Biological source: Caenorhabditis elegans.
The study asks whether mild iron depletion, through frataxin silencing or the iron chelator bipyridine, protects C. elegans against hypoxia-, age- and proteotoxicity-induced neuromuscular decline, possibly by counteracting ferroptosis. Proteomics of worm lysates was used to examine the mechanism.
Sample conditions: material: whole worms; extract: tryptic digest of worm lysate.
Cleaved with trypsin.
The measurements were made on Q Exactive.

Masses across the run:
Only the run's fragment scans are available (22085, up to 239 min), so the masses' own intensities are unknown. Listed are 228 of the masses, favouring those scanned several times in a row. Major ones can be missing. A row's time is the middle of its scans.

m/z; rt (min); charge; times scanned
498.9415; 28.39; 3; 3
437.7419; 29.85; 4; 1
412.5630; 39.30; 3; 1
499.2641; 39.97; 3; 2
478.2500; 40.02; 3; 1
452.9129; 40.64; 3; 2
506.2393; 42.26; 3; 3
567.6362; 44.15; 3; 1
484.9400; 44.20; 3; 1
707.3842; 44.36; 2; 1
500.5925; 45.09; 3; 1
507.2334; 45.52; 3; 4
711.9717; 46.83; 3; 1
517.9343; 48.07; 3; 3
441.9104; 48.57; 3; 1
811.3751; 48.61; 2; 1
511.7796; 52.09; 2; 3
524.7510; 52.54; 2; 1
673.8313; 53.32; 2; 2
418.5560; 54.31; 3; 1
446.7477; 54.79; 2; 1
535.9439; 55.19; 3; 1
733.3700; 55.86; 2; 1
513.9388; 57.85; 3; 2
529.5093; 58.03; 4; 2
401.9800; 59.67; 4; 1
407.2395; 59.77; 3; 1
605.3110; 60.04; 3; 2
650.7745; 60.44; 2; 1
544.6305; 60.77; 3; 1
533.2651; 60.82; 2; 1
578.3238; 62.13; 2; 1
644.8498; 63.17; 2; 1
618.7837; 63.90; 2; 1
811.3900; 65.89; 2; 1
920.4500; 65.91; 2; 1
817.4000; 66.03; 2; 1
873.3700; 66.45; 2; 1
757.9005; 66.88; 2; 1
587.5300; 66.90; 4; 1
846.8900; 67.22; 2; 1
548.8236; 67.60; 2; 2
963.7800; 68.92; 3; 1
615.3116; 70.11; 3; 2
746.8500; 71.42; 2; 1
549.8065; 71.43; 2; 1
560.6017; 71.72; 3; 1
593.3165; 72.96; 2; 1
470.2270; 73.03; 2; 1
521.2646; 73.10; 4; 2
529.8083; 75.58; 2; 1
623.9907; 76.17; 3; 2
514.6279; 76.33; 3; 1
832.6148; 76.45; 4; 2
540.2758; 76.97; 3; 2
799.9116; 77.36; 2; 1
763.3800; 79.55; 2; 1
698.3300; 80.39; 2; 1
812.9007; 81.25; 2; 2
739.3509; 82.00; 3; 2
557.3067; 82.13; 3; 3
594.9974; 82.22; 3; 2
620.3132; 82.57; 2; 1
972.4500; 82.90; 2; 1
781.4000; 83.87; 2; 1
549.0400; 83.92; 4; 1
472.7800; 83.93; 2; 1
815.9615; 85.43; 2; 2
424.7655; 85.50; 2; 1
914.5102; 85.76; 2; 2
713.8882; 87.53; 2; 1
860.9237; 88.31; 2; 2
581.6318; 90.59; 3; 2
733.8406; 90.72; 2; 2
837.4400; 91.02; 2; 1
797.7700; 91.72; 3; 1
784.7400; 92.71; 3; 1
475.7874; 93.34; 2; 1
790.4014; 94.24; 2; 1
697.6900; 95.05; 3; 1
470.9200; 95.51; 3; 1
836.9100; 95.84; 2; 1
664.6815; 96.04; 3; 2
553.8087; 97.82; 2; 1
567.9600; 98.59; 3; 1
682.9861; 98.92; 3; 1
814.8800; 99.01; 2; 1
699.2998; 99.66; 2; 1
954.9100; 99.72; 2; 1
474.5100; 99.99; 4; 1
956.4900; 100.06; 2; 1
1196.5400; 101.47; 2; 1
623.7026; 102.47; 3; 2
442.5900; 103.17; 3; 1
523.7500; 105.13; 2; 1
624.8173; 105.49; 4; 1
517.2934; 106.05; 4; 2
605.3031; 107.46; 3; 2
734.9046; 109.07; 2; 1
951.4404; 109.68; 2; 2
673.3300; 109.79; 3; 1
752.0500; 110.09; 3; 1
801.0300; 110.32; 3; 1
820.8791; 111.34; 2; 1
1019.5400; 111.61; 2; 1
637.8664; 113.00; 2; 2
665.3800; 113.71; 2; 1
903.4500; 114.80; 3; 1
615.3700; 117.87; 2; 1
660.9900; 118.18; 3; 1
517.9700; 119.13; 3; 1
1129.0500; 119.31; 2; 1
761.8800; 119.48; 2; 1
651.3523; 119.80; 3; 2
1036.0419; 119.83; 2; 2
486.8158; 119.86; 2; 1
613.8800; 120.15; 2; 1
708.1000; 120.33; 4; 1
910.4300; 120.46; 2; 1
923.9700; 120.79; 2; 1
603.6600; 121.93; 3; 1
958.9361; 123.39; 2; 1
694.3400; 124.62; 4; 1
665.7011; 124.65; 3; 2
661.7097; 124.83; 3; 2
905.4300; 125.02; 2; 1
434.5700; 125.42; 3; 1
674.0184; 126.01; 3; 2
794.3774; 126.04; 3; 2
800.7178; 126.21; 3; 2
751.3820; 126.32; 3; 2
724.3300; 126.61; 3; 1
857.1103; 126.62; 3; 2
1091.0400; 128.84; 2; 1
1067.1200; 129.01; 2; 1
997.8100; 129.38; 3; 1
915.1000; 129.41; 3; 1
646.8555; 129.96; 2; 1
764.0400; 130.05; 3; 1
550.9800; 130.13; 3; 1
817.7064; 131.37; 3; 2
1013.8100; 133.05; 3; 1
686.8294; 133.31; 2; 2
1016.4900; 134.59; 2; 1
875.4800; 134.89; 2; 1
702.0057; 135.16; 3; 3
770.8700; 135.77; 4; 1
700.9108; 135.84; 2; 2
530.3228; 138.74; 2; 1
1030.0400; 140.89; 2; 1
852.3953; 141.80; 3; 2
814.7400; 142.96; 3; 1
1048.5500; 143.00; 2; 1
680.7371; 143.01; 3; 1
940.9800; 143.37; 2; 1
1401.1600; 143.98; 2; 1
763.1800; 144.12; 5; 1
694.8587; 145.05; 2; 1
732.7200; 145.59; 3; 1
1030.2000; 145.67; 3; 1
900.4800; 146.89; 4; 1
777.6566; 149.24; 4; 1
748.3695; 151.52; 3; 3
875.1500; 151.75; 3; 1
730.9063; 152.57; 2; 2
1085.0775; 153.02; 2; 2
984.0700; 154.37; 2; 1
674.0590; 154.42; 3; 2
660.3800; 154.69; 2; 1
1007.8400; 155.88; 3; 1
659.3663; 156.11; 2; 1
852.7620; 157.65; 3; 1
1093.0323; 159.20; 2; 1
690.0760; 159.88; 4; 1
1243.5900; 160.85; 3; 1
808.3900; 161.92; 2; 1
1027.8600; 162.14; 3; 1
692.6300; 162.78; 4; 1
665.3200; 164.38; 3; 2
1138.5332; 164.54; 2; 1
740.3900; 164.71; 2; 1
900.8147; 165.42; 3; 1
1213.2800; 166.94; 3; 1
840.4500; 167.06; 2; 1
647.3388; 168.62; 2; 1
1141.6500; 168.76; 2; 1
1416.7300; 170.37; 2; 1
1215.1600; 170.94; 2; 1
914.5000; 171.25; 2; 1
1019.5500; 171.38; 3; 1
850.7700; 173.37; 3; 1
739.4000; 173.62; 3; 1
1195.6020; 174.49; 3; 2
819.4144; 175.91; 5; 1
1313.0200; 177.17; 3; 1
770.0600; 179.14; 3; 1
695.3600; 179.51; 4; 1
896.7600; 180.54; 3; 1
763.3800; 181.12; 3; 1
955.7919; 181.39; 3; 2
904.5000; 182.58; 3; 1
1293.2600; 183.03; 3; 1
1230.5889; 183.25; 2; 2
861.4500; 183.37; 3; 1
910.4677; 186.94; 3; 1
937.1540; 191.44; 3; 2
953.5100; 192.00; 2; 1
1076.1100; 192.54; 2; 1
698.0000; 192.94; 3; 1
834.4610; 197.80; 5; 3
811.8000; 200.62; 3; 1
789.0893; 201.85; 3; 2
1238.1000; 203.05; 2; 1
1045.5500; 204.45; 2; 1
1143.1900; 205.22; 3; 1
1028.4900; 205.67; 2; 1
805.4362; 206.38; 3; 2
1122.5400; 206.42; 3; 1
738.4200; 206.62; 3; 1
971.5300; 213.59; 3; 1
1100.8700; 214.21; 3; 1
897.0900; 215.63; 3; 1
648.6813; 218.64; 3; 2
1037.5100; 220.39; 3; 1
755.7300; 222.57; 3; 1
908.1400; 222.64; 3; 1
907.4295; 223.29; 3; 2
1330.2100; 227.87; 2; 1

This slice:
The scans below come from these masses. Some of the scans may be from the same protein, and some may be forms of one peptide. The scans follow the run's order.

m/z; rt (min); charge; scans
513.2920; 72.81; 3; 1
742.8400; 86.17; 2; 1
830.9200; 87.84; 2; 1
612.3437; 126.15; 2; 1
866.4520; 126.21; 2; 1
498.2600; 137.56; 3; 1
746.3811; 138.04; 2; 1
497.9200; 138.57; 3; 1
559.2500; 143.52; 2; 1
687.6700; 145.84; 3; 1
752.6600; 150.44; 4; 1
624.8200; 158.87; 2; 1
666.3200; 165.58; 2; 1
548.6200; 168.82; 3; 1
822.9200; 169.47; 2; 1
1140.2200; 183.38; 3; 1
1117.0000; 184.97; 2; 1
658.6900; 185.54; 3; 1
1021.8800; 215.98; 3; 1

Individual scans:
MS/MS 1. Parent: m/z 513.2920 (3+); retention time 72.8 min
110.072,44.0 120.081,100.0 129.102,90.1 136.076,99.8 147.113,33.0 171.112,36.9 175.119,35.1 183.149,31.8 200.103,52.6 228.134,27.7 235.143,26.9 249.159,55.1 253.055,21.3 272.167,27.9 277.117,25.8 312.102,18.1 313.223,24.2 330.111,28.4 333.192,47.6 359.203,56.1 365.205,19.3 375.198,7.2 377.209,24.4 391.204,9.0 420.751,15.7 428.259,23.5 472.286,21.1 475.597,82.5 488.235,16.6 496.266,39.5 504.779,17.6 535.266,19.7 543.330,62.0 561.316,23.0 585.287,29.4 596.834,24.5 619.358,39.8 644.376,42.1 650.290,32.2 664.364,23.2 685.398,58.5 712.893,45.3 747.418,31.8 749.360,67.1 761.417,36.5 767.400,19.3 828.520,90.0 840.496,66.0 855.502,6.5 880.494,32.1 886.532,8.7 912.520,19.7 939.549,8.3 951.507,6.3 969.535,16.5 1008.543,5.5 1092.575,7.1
Marked peaks: 147.113 (y1), 333.192 (y2), 543.330 (y4), 272.167 (y4++), 644.376 (y5), 840.496 (y7), 420.751 (y7++), 969.535 (y8), 664.364 (y11++), 712.893 (y12++), 475.597 (y12+++), 1092.575 (b10), 129.102 (y1-H2O), 183.149 (a2), 488.235 (TEKE internal), 585.287 (PTEKE internal)
Best match: IPTEKEPVTPIWK, probability 0.99

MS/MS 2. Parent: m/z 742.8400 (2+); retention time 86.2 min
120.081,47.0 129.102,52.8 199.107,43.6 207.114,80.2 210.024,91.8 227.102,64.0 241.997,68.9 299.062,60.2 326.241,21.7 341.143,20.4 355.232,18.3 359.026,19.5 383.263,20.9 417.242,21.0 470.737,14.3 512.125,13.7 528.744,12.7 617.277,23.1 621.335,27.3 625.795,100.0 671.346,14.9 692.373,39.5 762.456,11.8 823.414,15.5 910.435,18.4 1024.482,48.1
Marked peaks: 417.242 (y4), 621.335 (y6), 692.373 (y7), 823.414 (y8), 910.435 (y9), 1024.482 (y10), 625.795 (y12++), 129.102 (y1-H2O), 617.277 (y12-NH3++), 207.114 (a2), 199.107 (PE-CO internal), 227.102 (PE internal), 341.143 (PEN internal), 120.081 (imm. F)
Best match: SFPENSMAGFAQAK, probability 0.90

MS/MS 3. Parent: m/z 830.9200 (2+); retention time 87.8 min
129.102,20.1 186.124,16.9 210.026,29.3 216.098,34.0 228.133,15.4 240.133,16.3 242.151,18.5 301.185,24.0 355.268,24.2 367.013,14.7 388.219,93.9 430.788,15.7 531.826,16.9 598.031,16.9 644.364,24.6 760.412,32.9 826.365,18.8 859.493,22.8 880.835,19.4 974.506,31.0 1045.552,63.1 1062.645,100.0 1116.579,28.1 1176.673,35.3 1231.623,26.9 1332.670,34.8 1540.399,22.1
Marked peaks: 388.219 (y4), 760.412 (y8), 859.493 (y9), 974.506 (y10), 1045.552 (y11), 1116.579 (y12), 1231.623 (y13), 1332.670 (y14), 216.098 (b3), 129.102 (y1-H2O), 242.151 (AGL internal)
Best match: SAGLTDAADVTASIGPSK, probability 0.99

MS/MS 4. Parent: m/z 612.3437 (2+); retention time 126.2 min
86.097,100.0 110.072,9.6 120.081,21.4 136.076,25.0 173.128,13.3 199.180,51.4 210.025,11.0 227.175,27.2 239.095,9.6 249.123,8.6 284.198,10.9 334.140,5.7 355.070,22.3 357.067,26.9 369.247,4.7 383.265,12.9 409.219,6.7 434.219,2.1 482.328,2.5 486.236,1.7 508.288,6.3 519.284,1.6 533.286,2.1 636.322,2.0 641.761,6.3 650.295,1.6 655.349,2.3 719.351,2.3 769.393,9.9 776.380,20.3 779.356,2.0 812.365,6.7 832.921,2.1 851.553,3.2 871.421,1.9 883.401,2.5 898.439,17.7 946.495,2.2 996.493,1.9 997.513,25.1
Marked peaks: 409.219 (y3), 508.288 (y4), 655.349 (y5), 769.393 (y6), 898.439 (y7), 997.513 (y8), 227.175 (b2), 199.180 (a2), 86.097 (imm. L/I), 120.081 (imm. F)
Best match: LIVENFVSFR, probability 0.99

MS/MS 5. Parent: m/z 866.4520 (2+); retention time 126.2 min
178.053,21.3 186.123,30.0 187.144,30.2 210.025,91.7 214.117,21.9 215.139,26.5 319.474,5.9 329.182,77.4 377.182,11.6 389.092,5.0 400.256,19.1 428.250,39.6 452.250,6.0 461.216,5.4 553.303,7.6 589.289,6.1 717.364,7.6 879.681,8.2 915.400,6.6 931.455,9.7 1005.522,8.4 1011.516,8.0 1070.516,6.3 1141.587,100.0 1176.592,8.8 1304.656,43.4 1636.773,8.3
Marked peaks: 452.250 (y4), 553.303 (y5), 931.455 (y8), 1141.587 (y10), 1304.656 (y11), 215.139 (b2), 329.182 (b3), 428.250 (b4), 187.144 (a2), 400.256 (a4), 186.123 (NV-CO internal), 214.117 (NV internal), 377.182 (NVY internal)
Best match: TINVYPLTNYTFGTK, probability 0.99

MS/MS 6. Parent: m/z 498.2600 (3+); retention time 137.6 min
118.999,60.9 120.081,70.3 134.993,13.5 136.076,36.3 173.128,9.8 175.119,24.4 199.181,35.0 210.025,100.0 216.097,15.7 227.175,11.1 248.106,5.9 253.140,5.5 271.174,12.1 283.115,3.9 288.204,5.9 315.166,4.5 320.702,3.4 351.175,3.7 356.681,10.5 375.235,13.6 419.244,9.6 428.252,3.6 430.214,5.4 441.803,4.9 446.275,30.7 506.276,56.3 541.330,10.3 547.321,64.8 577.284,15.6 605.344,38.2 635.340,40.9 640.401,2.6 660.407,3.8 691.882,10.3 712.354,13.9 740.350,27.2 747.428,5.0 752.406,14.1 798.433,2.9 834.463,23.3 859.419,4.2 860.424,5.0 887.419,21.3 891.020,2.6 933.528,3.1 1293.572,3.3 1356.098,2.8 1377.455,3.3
Marked peaks: 175.119 (y1), 288.204 (y2), 419.244 (y3), 506.276 (y4), 605.344 (y5), 752.406 (y6), 577.284 (b4), 740.350 (b5), 887.419 (b6), 271.174 (y2-NH3), 712.354 (a5), 859.419 (a6), 120.081 (imm. F), 136.076 (imm. Y), 860.424 (a6 isotope)
Best match: SRFWYFVSMLR isolated at M+1, probability 0.99

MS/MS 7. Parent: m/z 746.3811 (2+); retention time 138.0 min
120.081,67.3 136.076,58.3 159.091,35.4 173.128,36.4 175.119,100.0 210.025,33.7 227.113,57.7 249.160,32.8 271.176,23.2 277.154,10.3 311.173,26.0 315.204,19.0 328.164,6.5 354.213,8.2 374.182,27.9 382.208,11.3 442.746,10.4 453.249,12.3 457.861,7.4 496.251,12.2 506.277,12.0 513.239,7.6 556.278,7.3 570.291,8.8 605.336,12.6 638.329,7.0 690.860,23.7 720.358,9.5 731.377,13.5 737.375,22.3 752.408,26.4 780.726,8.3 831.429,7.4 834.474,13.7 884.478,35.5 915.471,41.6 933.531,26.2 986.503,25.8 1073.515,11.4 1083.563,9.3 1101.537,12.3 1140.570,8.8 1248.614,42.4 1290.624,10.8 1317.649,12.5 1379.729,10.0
Marked peaks: 175.119 (y1), 506.277 (y4), 605.336 (y5), 752.408 (y6), 915.471 (y7), 1101.537 (y8), 1248.614 (y9), 986.503 (b7), 1073.515 (b8), 1317.649 (b10), 271.176 (y2-NH3), 1083.563 (y8-H2O), 227.113 (b2-NH3), 374.182 (b3-NH3), 737.375 (prec-H2O++), 120.081 (imm. F), 136.076 (imm. Y), 159.091 (imm. W)
Best match: SRFWYFVSMLR, probability 0.99

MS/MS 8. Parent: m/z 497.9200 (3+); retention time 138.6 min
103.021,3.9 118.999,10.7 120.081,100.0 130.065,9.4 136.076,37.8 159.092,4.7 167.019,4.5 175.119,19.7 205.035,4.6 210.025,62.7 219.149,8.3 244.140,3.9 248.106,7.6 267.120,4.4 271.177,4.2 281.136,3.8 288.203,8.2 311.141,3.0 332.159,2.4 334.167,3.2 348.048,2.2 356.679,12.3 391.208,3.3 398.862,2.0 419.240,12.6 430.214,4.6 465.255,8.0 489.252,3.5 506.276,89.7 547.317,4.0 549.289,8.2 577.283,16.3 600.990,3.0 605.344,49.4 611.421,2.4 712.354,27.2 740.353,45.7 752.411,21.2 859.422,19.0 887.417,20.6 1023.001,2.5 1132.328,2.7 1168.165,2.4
The same neutral mass as scan 7, in a different charge state. The peaks in common include that scan's y1, y4, y5 and y6.
Marked peaks: 175.119 (y1), 288.203 (y2), 419.240 (y3), 506.276 (y4), 605.344 (y5), 752.411 (y6), 244.140 (b2), 391.208 (b3), 577.283 (b4), 740.353 (b5), 887.417 (b6), 271.177 (y2-NH3), 489.252 (y4-NH3), 549.289 (a4), 712.354 (a5), 859.422 (a6), 311.141 (YF internal), 120.081 (imm. F), 136.076 (imm. Y), 159.092 (imm. W)
Best match: SRFWYFVSMLR, probability 0.90

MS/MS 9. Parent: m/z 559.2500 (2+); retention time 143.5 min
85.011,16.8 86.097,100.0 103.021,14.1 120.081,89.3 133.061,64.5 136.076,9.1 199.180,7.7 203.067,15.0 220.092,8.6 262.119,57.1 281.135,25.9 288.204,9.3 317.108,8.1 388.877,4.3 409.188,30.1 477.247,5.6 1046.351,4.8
Marked peaks: 133.061 (y1), 220.092 (y2), 262.119 (b2), 409.188 (b3), 203.067 (y2-NH3), 317.108 (y3-H2O), 86.097 (imm. L/I), 120.081 (imm. F)
Best match: FNFIFNDSN, probability 0.99

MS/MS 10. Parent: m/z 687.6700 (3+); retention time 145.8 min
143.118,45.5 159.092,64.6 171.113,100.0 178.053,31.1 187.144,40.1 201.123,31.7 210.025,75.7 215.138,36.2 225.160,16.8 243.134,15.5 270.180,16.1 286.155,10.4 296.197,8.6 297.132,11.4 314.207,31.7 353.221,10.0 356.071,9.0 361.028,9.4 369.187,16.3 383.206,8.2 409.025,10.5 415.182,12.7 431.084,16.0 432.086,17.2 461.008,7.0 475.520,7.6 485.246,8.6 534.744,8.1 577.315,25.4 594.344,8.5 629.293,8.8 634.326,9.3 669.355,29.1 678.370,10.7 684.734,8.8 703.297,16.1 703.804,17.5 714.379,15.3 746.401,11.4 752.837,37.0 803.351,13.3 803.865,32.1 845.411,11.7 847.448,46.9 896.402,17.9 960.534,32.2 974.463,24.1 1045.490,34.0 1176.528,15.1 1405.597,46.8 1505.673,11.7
Marked peaks: 577.315 (y4), 714.379 (y5), 845.411 (y6), 974.463 (y7), 1045.490 (y8), 1176.528 (y9), 1405.597 (y11), 703.297 (y11++), 752.837 (y12++), 803.351 (y13++), 896.402 (y14++), 171.113 (b2), 270.180 (b3), 143.118 (a2), 201.123 (TV internal), 286.155 (VW internal), 159.092 (imm. W), 703.804 (y11++ isotope)
Best match: VAVWTVNDMAEMHWMLK, probability 0.90

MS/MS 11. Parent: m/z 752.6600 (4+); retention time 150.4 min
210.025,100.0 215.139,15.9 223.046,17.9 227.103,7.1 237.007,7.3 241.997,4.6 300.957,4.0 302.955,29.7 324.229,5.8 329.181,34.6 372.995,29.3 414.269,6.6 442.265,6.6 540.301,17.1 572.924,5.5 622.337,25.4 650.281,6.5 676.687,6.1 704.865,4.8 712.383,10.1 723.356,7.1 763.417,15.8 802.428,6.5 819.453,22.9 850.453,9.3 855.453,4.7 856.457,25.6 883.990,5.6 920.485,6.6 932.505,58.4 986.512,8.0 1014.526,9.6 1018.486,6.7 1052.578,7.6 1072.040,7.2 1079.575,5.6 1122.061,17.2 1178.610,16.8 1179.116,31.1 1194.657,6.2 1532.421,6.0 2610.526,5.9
Marked peaks: 802.428 (y6), 1052.578 (y8), 1194.657 (y10), 712.383 (y12++), 819.453 (y14++), 932.505 (y16++), 1122.061 (y19++), 1178.610 (y20++), 215.139 (b2), 329.181 (b3), 442.265 (b4), 414.269 (a4), 324.229 (IPI internal), 540.301 (PILTD internal), 1179.116 (y20++ isotope)
Best match: TLNIPILTDYPELTTQAAHLEELQKR, probability 0.90

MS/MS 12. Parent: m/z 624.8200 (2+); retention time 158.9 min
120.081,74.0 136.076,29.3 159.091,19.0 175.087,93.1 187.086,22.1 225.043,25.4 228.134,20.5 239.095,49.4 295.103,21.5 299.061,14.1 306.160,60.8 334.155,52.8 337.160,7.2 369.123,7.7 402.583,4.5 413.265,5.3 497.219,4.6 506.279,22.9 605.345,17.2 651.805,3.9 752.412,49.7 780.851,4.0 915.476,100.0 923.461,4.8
Against scan 8, the neutral mass is about 243.11 Da lighter. Shared peaks include that scan's y4, y5 and y6.
Marked peaks: 506.279 (y4), 605.345 (y5), 752.412 (y6), 915.476 (y7), 334.155 (b2), 497.219 (b3), 306.160 (a2), 120.081 (imm. F), 136.076 (imm. Y), 159.091 (imm. W)
Best match: FWYFVSMLR, probability 0.90

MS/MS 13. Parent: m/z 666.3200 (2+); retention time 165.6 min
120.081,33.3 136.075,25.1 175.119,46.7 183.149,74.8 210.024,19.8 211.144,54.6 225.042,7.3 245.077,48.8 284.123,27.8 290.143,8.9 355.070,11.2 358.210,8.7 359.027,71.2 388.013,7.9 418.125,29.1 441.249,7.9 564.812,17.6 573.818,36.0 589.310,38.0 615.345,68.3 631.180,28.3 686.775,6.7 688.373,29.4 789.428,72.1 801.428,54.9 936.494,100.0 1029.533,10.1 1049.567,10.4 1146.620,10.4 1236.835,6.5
Marked peaks: 175.119 (y1), 615.345 (y5), 801.428 (y6), 1029.533 (y8), 418.125 (b3)
Best match: (+42.01)-MEDIWPTIER, probability 0.99

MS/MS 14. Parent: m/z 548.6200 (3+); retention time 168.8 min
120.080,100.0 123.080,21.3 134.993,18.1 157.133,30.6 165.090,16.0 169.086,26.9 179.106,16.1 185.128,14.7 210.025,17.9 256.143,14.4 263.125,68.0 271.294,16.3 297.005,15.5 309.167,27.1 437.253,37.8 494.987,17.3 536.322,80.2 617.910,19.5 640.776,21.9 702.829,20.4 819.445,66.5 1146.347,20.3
Marked peaks: 437.253 (y3), 536.322 (y4), 819.445 (y6), 185.128 (b2), 157.133 (a2), 120.080 (imm. F)
Best match: AIVC(+57.02)SFFPWVVYR, probability 0.90

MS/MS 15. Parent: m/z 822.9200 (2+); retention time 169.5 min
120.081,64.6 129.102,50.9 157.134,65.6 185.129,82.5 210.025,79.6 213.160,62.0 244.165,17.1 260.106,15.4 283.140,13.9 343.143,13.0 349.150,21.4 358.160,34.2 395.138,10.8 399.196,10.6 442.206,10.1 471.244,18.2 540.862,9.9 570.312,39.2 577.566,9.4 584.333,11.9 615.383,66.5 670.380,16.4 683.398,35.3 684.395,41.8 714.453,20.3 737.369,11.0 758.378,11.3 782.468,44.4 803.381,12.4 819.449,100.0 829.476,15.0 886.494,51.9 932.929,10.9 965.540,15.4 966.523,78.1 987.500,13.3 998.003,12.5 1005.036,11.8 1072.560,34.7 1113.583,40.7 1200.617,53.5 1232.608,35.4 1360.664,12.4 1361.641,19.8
Marked peaks: 819.449 (y6), 966.523 (y7), 1113.583 (y8), 1200.617 (y9), 1360.664 (y10), 185.129 (b2), 157.134 (a2), 395.138 (C(+57.02)SF internal), 120.081 (imm. F)
Best match: AIVC(+57.02)SFFPWVVYR isolated at M+1, probability 0.99

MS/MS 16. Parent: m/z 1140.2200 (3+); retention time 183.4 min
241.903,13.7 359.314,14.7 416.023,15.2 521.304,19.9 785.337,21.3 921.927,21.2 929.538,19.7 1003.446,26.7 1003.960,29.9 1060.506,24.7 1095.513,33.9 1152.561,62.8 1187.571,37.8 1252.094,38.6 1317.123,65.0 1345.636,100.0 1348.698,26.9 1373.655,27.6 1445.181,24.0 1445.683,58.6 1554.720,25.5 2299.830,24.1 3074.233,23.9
Marked peaks: 521.304 (y4), 1345.636 (y11), 921.927 (y15++), 1003.446 (y16++), 1095.513 (y18++), 1187.571 (y20++), 1252.094 (y21++), 1445.181 (y25++), 1445.683 (y25++ isotope)
Best match: SLLSEGSLEEAIALYSC(+57.02)IHPSYSNEFFVQK, probability 0.90

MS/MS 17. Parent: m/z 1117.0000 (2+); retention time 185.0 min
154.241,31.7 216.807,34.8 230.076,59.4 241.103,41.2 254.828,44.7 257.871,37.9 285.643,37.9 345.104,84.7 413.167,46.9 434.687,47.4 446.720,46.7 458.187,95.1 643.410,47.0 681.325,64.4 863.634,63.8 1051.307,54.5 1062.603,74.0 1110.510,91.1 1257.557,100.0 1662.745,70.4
Marked peaks: 1110.510 (y10), 1257.557 (y11), 1662.745 (y14), 230.076 (b2), 345.104 (b3), 458.187 (b4)
Best match: NDDLIEEFFDTESSTPFAR, probability 0.90

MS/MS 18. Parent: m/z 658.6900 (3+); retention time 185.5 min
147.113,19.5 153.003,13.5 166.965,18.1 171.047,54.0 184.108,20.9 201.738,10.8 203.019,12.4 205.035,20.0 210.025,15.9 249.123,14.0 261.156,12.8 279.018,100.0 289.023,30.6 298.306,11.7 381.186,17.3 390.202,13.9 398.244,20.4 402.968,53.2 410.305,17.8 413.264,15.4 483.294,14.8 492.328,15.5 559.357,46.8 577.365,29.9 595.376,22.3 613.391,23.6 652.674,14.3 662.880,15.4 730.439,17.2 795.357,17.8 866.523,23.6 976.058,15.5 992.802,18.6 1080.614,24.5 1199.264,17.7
Marked peaks: 147.113 (y1), 559.357 (y4), 398.244 (y6++), 866.523 (y7), 483.294 (y8++), 1080.614 (y9), 662.880 (y11++), 652.674 (prec-NH3+++), 390.202 (LFE internal)
Best match: QMLFEMIDVAHVWLLK isolated at M+1, probability 0.90

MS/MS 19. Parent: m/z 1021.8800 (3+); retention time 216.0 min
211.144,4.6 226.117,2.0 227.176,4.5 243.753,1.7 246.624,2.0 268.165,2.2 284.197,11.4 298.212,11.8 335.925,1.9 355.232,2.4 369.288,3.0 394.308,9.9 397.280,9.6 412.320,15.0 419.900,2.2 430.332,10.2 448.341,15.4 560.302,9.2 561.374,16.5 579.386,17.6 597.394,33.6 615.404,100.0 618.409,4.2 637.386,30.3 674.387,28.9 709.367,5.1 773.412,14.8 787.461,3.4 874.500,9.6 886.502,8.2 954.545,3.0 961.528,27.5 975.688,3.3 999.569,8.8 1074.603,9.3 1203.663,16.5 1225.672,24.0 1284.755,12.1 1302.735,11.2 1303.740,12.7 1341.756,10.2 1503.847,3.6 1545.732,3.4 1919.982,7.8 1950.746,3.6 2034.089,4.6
Marked peaks: 674.387 (y6), 787.461 (y7), 874.500 (y8), 961.528 (y9), 1074.603 (y10), 1284.755 (y12), 1341.756 (y13), 284.197 (b3), 355.232 (b4), 560.302 (y5-NH3), 268.165 (GPL internal)
Best match: LVAAPLFELYDNAAAYGPLISSLPTTLSR, probability 0.90

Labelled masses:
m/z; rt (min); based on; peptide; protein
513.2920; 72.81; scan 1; IPTEKEPVTPIWK; rpl-18A
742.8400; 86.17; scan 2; SFPENSMAGFAQAK; GP-PDE domain-containing protein (Q9UAW8)
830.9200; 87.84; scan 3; SAGLTDAADVTASIGPSK; BCAS3 WD40 domain-containing protein (A0A486WY26)
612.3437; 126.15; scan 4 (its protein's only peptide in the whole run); LIVENFVSFR; C11D2.4 (rests on one peptide)
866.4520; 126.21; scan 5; TINVYPLTNYTFGTK; cfim-1
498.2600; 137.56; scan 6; SRFWYFVSMLR isolated at M+1; rpl-18A
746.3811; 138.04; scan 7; SRFWYFVSMLR; rpl-18A
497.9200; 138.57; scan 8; SRFWYFVSMLR; rpl-18A
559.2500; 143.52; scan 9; FNFIFNDSN; cfim-1
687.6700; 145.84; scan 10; VAVWTVNDMAEMHWMLK; GP-PDE domain-containing protein (Q9UAW8)
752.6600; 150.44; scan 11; TLNIPILTDYPELTTQAAHLEELQKR; GP-PDE domain-containing protein (Q9UAW8)
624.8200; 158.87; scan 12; FWYFVSMLR; rpl-18A
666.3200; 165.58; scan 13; (+42.01)-MEDIWPTIER; cfim-1
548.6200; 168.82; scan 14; AIVC(+57.02)SFFPWVVYR; GP-PDE domain-containing protein (Q9UAW8)
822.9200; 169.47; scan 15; AIVC(+57.02)SFFPWVVYR isolated at M+1; GP-PDE domain-containing protein (Q9UAW8)
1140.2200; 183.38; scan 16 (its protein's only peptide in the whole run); SLLSEGSLEEAIALYSC(+57.02)IHPSYSNEFFVQK; mma-1 (rests on one peptide)
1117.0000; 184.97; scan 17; NDDLIEEFFDTESSTPFAR; BCAS3 WD40 domain-containing protein (A0A486WY26)
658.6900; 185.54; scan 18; QMLFEMIDVAHVWLLK isolated at M+1; GP-PDE domain-containing protein (Q9UAW8)
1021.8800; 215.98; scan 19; LVAAPLFELYDNAAAYGPLISSLPTTLSR; cfim-1

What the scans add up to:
- Scans 1, 6, 7, 8 and 12: 3 peptides of Large ribosomal subunit protein eL20 (rpl-18A, O44480). These scans cover residues 20-32 and 45-55 of its 180 residues.
- Scans 2, 10, 11, 14, 15 and 18: 5 peptides of GP-PDE domain-containing protein (CELE_T12B3.3, Q9UAW8). These scans cover residues 74-87, 205-217, 253-268 and 302-344 of its 356 residues.
- Scans 3 and 17: 2 peptides of BCAS3 WD40 domain-containing protein (CELE_F56C9.10, A0A486WY26). These scans cover residues 601-618 and 953-971 of its 1035 residues.
- Scans 5, 9, 13 and 19: 4 peptides of Cleavage and polyadenylation specificity factor subunit 5 (cfim-1, Q93716). These scans cover residues 1-10, 33-47 and 190-227 of its 227 residues.